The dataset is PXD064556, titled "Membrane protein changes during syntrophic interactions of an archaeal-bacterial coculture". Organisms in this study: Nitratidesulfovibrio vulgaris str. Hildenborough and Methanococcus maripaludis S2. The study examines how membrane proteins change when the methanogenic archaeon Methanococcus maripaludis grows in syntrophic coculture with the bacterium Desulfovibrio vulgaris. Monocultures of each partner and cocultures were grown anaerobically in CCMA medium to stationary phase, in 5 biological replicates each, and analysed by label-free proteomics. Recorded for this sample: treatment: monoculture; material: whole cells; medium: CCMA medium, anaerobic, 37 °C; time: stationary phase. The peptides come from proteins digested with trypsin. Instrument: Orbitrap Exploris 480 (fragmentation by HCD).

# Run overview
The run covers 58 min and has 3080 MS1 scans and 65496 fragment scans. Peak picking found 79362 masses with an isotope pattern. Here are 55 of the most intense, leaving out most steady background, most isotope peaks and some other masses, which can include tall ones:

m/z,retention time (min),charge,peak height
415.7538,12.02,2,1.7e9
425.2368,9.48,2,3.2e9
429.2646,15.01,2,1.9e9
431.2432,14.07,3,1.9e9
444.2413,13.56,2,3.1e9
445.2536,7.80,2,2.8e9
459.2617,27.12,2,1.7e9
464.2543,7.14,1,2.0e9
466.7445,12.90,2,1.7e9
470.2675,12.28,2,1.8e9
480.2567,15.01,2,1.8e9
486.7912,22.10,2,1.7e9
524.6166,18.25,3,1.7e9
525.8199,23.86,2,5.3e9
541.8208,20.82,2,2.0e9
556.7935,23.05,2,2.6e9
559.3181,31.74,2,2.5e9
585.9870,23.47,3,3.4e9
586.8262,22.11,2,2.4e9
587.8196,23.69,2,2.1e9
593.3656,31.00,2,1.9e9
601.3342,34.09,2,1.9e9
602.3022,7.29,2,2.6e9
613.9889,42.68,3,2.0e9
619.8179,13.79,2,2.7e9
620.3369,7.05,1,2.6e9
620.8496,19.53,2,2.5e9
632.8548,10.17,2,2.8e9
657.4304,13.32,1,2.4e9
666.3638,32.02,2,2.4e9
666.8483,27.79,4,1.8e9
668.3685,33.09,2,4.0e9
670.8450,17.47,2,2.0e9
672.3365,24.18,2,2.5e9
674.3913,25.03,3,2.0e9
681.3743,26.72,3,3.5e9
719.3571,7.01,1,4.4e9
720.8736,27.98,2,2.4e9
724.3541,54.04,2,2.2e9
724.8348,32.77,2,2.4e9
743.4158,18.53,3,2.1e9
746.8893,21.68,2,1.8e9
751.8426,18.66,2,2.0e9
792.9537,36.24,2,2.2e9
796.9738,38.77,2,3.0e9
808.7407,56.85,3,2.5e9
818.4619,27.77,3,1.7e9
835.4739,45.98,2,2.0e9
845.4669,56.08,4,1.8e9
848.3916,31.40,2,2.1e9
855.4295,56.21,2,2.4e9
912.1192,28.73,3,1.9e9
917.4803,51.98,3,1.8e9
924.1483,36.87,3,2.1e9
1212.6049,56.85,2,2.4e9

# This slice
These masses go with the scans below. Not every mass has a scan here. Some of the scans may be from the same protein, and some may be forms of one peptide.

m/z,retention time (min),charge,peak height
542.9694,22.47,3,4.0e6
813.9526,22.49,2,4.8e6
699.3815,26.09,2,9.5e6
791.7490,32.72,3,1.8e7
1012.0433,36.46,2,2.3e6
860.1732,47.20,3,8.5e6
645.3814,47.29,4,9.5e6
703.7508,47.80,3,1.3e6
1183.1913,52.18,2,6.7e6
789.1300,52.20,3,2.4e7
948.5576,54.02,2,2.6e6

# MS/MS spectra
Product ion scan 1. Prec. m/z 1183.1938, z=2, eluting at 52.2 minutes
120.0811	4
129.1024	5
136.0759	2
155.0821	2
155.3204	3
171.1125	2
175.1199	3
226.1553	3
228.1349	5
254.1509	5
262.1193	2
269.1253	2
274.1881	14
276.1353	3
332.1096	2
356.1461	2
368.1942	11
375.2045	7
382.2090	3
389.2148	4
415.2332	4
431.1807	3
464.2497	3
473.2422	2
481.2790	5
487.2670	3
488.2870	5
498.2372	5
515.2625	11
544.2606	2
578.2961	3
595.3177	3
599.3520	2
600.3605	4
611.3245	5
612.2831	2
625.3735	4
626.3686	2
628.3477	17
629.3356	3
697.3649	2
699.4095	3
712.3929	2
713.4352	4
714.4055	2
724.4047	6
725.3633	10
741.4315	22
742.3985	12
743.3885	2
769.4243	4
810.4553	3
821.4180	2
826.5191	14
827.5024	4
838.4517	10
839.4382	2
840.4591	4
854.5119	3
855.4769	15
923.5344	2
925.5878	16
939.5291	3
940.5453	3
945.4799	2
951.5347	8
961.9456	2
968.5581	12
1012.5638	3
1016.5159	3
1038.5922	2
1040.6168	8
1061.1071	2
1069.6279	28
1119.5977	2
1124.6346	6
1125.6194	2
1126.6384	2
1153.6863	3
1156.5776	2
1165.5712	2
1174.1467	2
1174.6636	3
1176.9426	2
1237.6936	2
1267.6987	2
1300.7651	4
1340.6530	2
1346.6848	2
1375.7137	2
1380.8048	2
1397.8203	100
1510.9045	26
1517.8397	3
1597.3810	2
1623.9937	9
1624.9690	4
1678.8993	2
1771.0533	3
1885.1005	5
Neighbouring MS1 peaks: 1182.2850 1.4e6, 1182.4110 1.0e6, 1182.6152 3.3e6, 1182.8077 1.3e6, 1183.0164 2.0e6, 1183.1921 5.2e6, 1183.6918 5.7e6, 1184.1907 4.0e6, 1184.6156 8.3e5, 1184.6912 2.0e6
Top candidate: LNPGVNFIIPFIDVPIKVDVR - near certain, 99%
Ions assigned: {"120.0811": "imm(F)", "155.0821": "internal PG", "175.1199": "y1", "228.1349": "b2", "254.1509": "internal PGV", "262.1193": "internal NF", "269.1253": "internal NPG", "274.1881": "y2", "368.1942": "internal NPGV", "375.2045": "internal NFI", "382.2090": "b4", "389.2148": "y3", "464.2497": "b5-NH3", "473.2422": "internal PFID", "481.2790": "b5", "488.2870": "y4", "515.2625": "internal PGVNF", "578.2961": "b6-NH3", "595.3177": "b6", "599.3520": "y5-NH3", "628.3477": "internal PGVNFI", "699.4095": "y12++", "725.3633": "b7-NH3", "742.3985": "b7", "826.5191": "y7", "838.4517": "b8-NH3", "855.4769": "b8", "925.5878": "y8", "951.5347": "b9-NH3", "968.5581": "b9", "1040.6168": "y9", "1061.1071": "y19-NH3++", "1069.6279": "y19++", "1126.6384": "y20++", "1153.6863": "y10", "1174.6636": "parent-NH3++", "1300.7651": "y11", "1380.8048": "y12-NH3", "1397.8203": "y12", "1510.9045": "y13", "1623.9937": "y14", "1771.0533": "y15", "1885.1005": "y16"}

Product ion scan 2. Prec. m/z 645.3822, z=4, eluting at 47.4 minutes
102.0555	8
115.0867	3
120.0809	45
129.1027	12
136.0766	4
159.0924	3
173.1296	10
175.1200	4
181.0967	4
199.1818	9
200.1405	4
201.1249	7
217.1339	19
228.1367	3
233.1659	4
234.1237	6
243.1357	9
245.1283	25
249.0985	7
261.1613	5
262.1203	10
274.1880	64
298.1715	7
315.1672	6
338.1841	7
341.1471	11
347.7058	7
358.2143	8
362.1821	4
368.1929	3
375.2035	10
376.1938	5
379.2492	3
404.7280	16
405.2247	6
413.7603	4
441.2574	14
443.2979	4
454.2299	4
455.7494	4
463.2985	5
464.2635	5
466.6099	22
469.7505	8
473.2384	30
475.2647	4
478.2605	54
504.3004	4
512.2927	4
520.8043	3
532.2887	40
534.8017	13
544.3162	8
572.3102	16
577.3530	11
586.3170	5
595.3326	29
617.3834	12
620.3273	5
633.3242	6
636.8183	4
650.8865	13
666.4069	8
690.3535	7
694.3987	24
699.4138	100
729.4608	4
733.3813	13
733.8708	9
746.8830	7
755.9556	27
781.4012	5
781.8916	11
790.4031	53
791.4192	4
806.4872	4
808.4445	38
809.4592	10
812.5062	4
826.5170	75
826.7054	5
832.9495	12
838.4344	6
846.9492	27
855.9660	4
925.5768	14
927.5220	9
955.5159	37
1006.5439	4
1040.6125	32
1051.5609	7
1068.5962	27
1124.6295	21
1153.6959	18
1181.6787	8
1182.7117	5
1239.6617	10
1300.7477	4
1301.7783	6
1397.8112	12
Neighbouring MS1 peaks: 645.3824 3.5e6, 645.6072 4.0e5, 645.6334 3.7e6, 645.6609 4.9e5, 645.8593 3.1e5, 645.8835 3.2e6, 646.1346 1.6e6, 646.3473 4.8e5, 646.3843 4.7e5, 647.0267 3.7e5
Against scan 1, the neutral mass is about 213.13 Da heavier. Shared peaks include scan 1's y2, y7, y8, y9, y10, y11, y12 and y12++. Shifted by that mass: that scan's b2 to 441.2574 (b4 here), b4 to 595.3326 (b6 here), b5 to 694.3987 (b7 here), b6 to 808.4445 (b8 here), b7 to 955.5159 (b9 here).
Top candidate: GRLNPGVNFIIPFIDVPIKVDVR - near certain, 99%
Ions assigned: {"120.0809": "imm(F)", "175.1200": "y1", "200.1405": "internal LN-CO", "217.1339": "internal PF-CO", "228.1367": "internal LN", "233.1659": "internal FI-CO", "234.1237": "internal NF-CO", "245.1283": "internal PF", "261.1613": "internal FI", "262.1203": "internal NF", "274.1880": "y2", "298.1715": "b6++", "347.7058": "b7++", "358.2143": "internal IPF", "368.1929": "internal NPGV", "375.2035": "internal NFI", "404.7280": "b8++", "413.7603": "y7++", "441.2574": "b4", "463.2985": "y8++", "466.6099": "y12+++", "469.7505": "b9-NH3++", "473.2384": "internal PFID", "478.2605": "b9++", "504.3004": "y13+++", "512.2927": "y9-NH3++", "520.8043": "y9++", "534.8017": "b10++", "572.3102": "internal PFIDV", "577.3530": "y10++", "595.3326": "b6", "650.8865": "y11++", "666.4069": "a7", "694.3987": "b7", "699.4138": "y12++", "729.4608": "y6", "755.9556": "y13++", "791.4192": "b8-NH3", "808.4445": "b8", "812.5062": "y14++", "826.5170": "y7", "925.5768": "y8", "927.5220": "a9", "955.5159": "b9", "1040.6125": "y9", "1051.5609": "b10-NH3", "1068.5962": "b10", "1153.6959": "y10", "1181.6787": "b11", "1300.7477": "y11", "1397.8112": "y12"}

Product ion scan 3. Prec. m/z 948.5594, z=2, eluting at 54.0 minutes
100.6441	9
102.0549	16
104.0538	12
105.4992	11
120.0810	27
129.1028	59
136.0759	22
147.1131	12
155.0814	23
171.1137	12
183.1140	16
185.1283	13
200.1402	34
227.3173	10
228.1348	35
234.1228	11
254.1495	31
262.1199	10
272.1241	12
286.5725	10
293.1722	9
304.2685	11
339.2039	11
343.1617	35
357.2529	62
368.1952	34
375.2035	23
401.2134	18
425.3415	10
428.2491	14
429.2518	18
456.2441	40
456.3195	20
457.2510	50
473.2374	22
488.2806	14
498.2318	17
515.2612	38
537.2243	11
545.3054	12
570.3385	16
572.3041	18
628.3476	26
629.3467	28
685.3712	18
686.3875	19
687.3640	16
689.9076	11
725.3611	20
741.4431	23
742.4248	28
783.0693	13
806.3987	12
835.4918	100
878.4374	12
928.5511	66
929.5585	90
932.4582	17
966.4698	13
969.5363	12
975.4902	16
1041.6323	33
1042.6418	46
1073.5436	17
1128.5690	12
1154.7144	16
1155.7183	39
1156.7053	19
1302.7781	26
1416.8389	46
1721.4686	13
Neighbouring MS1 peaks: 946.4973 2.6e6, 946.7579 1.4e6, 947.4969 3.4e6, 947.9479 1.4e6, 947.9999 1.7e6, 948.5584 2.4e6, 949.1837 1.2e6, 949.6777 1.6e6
Against scan 1, the neutral mass is about 469.27 Da lighter. The peaks in common include scan 1's b2. Moved by the same mass: that scan's y7 to 357.2529 (y3 here), y8 to 456.3195 (y4 here), y12 to 928.5511 (y8 here), y13 to 1041.6323 (y9 here), y14 to 1154.7144 (y10 here).
Top candidate: LNPGVNFIIPFIDVPIK - very likely, 90%
Ions assigned: {"120.0810": "imm(F)", "129.1028": "y1-H2O", "147.1131": "y1", "200.1402": "a2", "228.1348": "b2", "357.2529": "y3", "456.3195": "y4", "725.3611": "b7-NH3", "928.5511": "y8", "1041.6323": "y9", "1154.7144": "y10"}

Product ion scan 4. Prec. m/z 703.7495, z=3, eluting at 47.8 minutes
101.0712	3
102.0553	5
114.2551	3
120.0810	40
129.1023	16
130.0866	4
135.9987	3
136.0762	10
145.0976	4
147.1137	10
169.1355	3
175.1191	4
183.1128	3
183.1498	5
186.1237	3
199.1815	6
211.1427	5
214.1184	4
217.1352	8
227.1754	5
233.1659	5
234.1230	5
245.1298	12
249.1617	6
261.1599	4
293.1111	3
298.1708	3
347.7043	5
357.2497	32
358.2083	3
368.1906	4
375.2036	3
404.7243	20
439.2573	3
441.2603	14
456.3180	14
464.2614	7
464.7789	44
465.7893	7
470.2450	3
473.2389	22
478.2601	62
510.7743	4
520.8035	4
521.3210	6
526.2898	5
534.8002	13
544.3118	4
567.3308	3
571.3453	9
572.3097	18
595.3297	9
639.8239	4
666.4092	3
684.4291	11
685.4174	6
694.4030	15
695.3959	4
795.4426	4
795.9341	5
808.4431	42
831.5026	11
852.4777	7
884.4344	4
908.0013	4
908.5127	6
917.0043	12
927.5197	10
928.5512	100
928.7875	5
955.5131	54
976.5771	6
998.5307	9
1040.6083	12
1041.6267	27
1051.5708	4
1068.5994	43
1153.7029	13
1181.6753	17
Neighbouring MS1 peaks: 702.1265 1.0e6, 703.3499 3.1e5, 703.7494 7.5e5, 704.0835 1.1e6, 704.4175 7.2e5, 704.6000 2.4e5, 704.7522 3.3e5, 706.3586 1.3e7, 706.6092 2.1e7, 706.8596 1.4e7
Compared with scan 3, the neutral mass is about 213.12 Da heavier. Recurring here: scan 3's y1, y3, y4, y8 and y9. Moved by the same mass: scan 3's b2 to 441.2603 (b4 here).
Top candidate: GRLNPGVNFIIPFIDVPIK - near certain, 99%
Ions assigned: {"120.0810": "imm(F)", "129.1023": "y1-H2O", "130.0866": "y1-NH3", "147.1137": "y1", "183.1498": "internal IP-CO", "186.1237": "internal VN-CO", "199.1815": "internal II-CO", "211.1427": "internal IP", "214.1184": "internal VN", "217.1352": "internal PF-CO", "227.1754": "internal II", "233.1659": "internal FI-CO", "245.1298": "internal PF", "261.1599": "internal FI", "298.1708": "b6++", "347.7043": "b7++", "357.2497": "y3", "368.1906": "internal NPGV", "375.2036": "internal NFI", "404.7243": "b8++", "441.2603": "b4", "456.3180": "y4", "464.7789": "y8++", "473.2389": "internal PFID", "478.2601": "b9++", "521.3210": "y9++", "526.2898": "b10-NH3++", "534.8002": "b10++", "571.3453": "y5", "572.3097": "internal PFIDV", "595.3297": "b6", "666.4092": "a7", "684.4291": "y6", "694.4030": "b7", "808.4431": "b8", "831.5026": "y7", "917.0043": "b17-NH3++", "927.5197": "a9", "928.5512": "y8", "955.5131": "b9", "1041.6267": "y9", "1051.5708": "b10-NH3", "1068.5994": "b10", "1181.6753": "b11"}

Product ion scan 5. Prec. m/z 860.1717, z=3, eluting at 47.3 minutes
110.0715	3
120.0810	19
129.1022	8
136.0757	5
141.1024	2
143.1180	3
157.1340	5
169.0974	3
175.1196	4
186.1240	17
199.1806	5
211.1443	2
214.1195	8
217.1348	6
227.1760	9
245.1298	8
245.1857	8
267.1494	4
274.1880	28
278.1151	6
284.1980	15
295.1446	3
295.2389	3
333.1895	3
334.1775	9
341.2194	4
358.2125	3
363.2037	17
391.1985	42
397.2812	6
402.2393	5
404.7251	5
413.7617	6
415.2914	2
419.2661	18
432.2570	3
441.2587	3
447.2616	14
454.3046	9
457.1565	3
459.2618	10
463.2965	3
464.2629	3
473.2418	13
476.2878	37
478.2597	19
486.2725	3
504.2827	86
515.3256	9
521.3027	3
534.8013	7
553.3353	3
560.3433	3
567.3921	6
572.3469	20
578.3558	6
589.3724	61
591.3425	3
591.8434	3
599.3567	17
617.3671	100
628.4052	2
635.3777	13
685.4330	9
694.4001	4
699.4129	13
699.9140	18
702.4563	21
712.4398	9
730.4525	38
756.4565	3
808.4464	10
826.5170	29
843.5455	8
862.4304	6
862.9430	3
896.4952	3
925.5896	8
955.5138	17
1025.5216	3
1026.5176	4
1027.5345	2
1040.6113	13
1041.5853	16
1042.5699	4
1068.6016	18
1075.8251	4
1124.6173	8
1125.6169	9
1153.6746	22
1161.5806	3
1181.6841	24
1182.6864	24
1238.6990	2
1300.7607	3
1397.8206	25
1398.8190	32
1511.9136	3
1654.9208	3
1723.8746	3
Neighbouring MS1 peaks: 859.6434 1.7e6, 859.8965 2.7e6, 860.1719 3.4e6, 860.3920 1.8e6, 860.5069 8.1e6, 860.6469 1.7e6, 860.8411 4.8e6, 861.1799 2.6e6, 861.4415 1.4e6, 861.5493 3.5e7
Same neutral mass as scan 2, in a different charge state and at about the same time. The peaks in common include that scan's y7, y7++, y8, y8++, y9, y11, y12 and y12++.
Top candidate: GRLNPGVNFIIPFIDVPIKVDVR - near certain, 99%
Ions assigned: {"120.0810": "imm(F)", "175.1196": "y1", "274.1880": "y2", "358.2125": "internal IPF", "404.7251": "b8++", "413.7617": "y7++", "441.2587": "b4", "463.2965": "y8++", "473.2418": "internal PFID", "478.2597": "b9++", "534.8013": "b10++", "553.3353": "internal PIKVD", "591.3425": "b11++", "591.8434": "b11++ isotope", "599.3567": "y5-NH3", "694.4001": "b7", "699.4129": "y12++", "699.9140": "y12++ isotope", "712.4398": "y6-NH3", "808.4464": "b8", "826.5170": "y7", "925.5896": "y8", "955.5138": "b9", "1040.6113": "y9", "1068.6016": "b10", "1181.6841": "b11", "1182.6864": "b11 isotope", "1300.7607": "y11", "1397.8206": "y12", "1398.8190": "y12 isotope"}

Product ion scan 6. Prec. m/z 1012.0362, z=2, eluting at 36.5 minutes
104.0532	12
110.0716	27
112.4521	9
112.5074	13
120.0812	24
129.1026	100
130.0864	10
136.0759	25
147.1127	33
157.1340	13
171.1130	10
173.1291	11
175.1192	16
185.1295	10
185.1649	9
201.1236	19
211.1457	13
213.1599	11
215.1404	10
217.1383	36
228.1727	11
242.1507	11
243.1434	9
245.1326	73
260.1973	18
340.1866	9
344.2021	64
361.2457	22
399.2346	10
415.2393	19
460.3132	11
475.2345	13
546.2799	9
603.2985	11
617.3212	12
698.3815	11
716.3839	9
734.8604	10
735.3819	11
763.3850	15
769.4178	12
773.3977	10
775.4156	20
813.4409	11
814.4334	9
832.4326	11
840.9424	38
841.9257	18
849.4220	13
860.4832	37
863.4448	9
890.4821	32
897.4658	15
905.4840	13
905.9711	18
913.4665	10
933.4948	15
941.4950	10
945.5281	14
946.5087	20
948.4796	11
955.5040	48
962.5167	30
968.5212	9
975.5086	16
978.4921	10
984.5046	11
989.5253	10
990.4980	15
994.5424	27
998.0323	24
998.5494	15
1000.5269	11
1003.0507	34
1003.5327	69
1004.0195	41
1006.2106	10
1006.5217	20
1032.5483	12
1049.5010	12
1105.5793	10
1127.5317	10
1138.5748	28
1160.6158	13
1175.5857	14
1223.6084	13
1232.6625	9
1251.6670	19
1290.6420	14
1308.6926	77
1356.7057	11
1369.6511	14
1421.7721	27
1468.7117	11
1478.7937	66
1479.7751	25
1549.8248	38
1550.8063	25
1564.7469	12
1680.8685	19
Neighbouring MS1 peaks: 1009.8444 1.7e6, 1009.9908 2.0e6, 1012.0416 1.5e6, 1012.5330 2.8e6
Top candidate: no reliable match

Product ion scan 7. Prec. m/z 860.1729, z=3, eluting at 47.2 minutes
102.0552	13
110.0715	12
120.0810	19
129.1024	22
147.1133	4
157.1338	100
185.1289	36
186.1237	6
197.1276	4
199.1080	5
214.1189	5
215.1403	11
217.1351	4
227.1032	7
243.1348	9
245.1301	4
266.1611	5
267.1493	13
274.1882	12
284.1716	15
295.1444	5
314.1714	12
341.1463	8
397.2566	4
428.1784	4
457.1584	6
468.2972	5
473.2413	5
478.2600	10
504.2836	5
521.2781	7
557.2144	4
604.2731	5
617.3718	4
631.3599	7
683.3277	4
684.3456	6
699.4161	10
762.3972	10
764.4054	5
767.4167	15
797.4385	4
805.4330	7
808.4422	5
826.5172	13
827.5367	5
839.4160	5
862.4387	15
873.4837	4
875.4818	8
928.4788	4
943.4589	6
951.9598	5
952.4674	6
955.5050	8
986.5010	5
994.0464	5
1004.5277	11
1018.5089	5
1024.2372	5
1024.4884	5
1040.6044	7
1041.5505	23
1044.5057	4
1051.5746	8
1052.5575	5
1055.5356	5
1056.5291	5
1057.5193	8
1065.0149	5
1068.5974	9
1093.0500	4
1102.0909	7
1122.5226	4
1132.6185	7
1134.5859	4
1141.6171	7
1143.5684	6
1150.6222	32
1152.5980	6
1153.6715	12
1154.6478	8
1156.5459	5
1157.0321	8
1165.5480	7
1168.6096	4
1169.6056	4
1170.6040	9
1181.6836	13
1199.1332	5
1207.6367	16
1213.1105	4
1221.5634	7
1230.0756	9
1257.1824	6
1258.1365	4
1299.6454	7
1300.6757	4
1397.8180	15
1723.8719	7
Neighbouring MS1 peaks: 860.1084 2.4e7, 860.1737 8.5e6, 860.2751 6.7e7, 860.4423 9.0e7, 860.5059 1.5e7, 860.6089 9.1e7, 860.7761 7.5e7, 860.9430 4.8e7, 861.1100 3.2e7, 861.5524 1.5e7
The same neutral mass as scan 2, at another charge and at about the same time. Recurring here: that scan's b9++, b10, b11, y2, y7, y9, y12 and y12++.
Top candidate: GRLNPGVNFIIPFIDVPIKVDVR - very likely, 90%
Ions assigned: {"120.0810": "imm(F)", "274.1882": "y2", "478.2600": "b9++", "521.2781": "b5-NH3", "631.3599": "b12-NH3++", "699.4161": "y12++", "808.4422": "b8", "826.5172": "y7", "955.5050": "b9", "1040.6044": "y9", "1051.5746": "b10-NH3", "1068.5974": "b10", "1181.6836": "b11", "1397.8180": "y12"}

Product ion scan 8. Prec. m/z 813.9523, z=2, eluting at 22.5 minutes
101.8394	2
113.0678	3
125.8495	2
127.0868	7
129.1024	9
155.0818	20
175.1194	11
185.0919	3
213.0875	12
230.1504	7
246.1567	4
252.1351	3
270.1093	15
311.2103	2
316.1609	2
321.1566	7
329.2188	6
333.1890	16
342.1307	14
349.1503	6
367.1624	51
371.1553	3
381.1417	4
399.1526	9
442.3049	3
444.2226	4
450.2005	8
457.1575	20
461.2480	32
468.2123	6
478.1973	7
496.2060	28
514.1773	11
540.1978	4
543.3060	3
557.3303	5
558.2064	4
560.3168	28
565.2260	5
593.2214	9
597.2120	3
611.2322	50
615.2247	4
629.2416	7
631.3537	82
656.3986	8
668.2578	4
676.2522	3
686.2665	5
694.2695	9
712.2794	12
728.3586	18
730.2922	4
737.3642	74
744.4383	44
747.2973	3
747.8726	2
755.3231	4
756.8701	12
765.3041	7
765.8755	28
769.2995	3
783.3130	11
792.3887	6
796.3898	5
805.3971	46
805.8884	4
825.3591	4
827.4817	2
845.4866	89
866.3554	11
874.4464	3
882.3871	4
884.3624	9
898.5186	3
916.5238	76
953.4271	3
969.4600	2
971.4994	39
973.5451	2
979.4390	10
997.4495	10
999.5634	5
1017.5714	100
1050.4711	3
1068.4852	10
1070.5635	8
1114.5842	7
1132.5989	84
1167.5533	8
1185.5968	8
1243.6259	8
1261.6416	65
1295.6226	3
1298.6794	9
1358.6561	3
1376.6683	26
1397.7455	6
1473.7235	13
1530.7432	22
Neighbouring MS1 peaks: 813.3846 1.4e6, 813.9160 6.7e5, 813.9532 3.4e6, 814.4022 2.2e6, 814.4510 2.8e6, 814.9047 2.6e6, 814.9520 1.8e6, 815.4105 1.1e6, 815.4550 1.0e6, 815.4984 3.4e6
Top candidate: TKVIDVPPQEMITR - very likely, 90%
Ions assigned: {"175.1194": "y1", "230.1504": "b2", "311.2103": "b3-H2O", "329.2188": "b3", "442.3049": "b4", "557.3303": "b5", "656.3986": "b6", "874.4464": "y7", "971.4994": "y8", "1070.5635": "y9", "1185.5968": "y10", "1298.6794": "y11", "1397.7455": "y12"}

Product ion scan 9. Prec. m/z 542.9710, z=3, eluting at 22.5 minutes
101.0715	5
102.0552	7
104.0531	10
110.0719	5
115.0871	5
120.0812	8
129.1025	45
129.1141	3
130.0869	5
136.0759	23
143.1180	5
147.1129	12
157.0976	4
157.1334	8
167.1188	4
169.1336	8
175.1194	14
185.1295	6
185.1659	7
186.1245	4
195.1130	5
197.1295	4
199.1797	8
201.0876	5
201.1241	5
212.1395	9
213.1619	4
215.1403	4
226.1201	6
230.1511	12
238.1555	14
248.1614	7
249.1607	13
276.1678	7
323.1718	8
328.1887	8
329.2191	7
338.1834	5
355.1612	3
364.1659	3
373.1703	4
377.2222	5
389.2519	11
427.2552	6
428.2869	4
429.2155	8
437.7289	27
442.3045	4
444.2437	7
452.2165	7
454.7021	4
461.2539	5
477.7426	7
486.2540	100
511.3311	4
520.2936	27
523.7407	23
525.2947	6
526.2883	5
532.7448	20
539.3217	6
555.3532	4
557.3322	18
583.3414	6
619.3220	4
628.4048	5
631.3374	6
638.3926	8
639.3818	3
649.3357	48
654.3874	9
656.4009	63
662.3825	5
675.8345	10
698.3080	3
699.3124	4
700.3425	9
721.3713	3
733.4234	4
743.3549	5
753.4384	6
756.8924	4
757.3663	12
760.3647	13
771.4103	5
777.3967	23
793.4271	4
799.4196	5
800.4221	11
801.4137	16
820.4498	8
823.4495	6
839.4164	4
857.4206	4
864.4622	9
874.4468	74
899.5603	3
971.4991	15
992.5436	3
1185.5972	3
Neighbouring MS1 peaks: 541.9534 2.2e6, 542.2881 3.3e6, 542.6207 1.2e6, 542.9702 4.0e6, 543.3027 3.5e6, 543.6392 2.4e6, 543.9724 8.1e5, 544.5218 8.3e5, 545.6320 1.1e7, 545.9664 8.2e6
Same neutral mass as scan 8, in a different charge state and at about the same time. The peaks in common include scan 8's b3, b4, b5, b6, y1, y7, y8 and y10.
Top candidate: TKVIDVPPQEMITR - near certain, 99%
Ions assigned: {"101.0715": "imm(Q)", "102.0552": "imm(E)", "104.0531": "imm(M)", "129.1141": "imm(R)", "167.1188": "internal PP-CO", "169.1336": "internal VP-CO", "175.1194": "y1", "185.1659": "internal VI-CO", "186.1245": "y3-H2O++", "195.1130": "internal PP", "197.1295": "internal VP", "212.1395": "b2-H2O", "213.1619": "internal VI", "215.1403": "internal IT", "226.1201": "internal PQ", "230.1511": "b2", "276.1678": "y2", "323.1718": "internal PPQ", "328.1887": "internal VID", "329.2191": "b3", "355.1612": "internal PQE", "389.2519": "y3", "427.2552": "internal VIDV", "429.2155": "y7-NH3++", "437.7289": "y7++", "442.3045": "b4", "452.2165": "internal PPQE", "477.7426": "y8-NH3++", "486.2540": "y8++", "520.2936": "y4", "539.3217": "b5-H2O", "557.3322": "b5", "628.4048": "a6", "638.3926": "b6-H2O", "649.3357": "y5", "656.4009": "b6", "760.3647": "y6-NH3", "777.3967": "y6", "857.4206": "y7-NH3", "874.4468": "y7", "971.4991": "y8", "1185.5972": "y10"}

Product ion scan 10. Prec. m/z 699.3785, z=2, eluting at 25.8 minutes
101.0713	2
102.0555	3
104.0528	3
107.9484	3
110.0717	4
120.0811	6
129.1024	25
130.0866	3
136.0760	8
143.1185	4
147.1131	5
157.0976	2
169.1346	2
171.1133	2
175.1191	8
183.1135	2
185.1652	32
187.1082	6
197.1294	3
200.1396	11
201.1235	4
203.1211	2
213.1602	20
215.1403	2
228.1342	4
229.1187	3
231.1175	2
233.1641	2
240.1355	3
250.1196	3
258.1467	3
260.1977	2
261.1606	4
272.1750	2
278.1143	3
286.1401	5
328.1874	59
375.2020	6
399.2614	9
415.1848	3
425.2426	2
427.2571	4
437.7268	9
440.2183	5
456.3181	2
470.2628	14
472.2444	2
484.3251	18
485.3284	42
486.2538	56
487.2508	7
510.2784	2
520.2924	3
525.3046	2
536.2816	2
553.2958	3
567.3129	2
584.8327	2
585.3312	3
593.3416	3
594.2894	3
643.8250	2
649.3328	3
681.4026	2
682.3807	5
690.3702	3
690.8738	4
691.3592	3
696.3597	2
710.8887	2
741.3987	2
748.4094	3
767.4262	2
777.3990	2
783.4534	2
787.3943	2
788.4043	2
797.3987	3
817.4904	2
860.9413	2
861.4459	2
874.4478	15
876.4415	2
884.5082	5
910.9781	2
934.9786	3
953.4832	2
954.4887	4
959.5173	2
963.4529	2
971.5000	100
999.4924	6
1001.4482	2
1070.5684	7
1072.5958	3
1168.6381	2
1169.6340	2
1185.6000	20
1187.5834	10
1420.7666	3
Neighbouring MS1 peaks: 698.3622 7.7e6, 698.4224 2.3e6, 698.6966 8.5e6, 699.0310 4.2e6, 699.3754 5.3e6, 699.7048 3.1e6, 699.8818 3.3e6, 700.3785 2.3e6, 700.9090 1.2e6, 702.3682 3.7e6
Against scan 8, the neutral mass is about 229.15 Da lighter. The peaks in common include scan 8's y1, y7, y8, y9 and y10. Shifted by that mass: scan 8's b4 to 213.1602 (b2 here), b5 to 328.1874 (b3 here), b6 to 427.2571 (b4 here).
Top candidate: VIDVPPQEMITR - near certain, 99%
Ions assigned: {"101.0713": "imm(Q)", "102.0555": "imm(E)", "104.0528": "imm(M)", "169.1346": "internal VP-CO", "175.1191": "y1", "185.1652": "a2", "197.1294": "internal VP", "201.1235": "internal ID-CO", "213.1602": "b2", "215.1403": "internal IT", "229.1187": "internal ID", "328.1874": "b3", "399.2614": "a4", "425.2426": "internal IDVP", "427.2571": "b4", "437.7268": "y7++", "486.2538": "y8++", "520.2924": "y4", "649.3328": "y5", "690.3702": "parent-H2O++", "777.3990": "y6", "874.4478": "y7", "953.4832": "y8-H2O", "971.5000": "y8", "1070.5684": "y9", "1185.6000": "y10"}

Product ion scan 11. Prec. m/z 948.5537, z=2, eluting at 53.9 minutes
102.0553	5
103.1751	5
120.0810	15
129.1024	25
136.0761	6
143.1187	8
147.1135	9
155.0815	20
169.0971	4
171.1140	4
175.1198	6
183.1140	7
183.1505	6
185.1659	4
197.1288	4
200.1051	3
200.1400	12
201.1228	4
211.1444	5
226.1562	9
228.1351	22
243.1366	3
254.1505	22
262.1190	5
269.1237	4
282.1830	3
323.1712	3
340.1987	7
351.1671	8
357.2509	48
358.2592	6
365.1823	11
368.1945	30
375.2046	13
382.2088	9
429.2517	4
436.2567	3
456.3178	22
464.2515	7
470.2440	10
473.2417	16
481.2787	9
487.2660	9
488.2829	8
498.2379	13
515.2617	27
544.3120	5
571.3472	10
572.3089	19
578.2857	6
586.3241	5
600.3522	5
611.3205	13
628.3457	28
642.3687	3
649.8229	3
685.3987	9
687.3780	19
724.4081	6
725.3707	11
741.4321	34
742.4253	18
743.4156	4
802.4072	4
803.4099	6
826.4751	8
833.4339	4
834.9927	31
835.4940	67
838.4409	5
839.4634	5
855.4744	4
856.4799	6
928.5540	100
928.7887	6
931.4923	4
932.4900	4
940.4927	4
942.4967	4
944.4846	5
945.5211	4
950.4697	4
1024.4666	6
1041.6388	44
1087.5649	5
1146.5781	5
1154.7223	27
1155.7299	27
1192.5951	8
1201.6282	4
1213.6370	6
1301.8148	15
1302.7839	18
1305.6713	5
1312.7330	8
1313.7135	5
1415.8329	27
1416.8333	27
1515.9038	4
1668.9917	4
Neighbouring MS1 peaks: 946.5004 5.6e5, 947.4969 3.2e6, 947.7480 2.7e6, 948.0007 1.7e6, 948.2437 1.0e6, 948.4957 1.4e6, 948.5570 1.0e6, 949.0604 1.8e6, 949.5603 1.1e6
Same precursor as scan 3 and at about the same time. Recurring here: scan 3's b2, y1, y3, y4, y8, y9 and y10.
Top candidate: LNPGVNFIIPFIDVPIK - near certain, 98%
Ions assigned: {"120.0810": "imm(F)", "129.1024": "y1-H2O", "147.1135": "y1", "200.1400": "a2", "228.1351": "b2", "254.1505": "internal PGV", "269.1237": "internal NPG", "357.2509": "y3", "365.1823": "b4-NH3", "368.1945": "internal NPGV", "375.2046": "internal NFI", "382.2088": "b4", "456.3178": "y4", "464.2515": "b5-NH3", "473.2417": "internal PFID", "481.2787": "b5", "515.2617": "internal PGVNF", "571.3472": "y5", "572.3089": "internal PFIDV", "628.3457": "internal PGVNFI", "725.3707": "b7-NH3", "826.4751": "y15-NH3++", "834.9927": "y15++", "838.4409": "b8-NH3", "855.4744": "b8", "928.5540": "y8", "1041.6388": "y9", "1154.7223": "y10", "1155.7299": "y10 isotope", "1415.8329": "y12", "1416.8333": "y12 isotope", "1668.9917": "y15"}

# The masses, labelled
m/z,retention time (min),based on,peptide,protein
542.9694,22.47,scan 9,TKVIDVPPQEMITR,Band 7 protein:Stomatin (Q6LYF5)
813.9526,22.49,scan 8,TKVIDVPPQEMITR,Band 7 protein:Stomatin (Q6LYF5)
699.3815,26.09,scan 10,VIDVPPQEMITR,Band 7 protein:Stomatin (Q6LYF5)
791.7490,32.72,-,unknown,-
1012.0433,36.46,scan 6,unknown,-
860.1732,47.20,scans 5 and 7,GRLNPGVNFIIPFIDVPIKVDVR,Band 7 protein:Stomatin (Q6LYF5)
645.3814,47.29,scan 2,GRLNPGVNFIIPFIDVPIKVDVR,Band 7 protein:Stomatin (Q6LYF5)
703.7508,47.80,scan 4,GRLNPGVNFIIPFIDVPIK,Band 7 protein:Stomatin (Q6LYF5)
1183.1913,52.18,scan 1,LNPGVNFIIPFIDVPIKVDVR,Band 7 protein:Stomatin (Q6LYF5)
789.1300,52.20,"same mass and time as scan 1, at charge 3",LNPGVNFIIPFIDVPIKVDVR,Band 7 protein:Stomatin (Q6LYF5)
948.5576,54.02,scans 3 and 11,LNPGVNFIIPFIDVPIK,Band 7 protein:Stomatin (Q6LYF5)

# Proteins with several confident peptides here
- Scans 1, 2, 3, 4, 5, 7, 8, 9, 10 and 11: 6 peptides of Band 7 protein:Stomatin (MMP1036, Q6LYF5). These scans cover residues 40-76 of its 268 residues.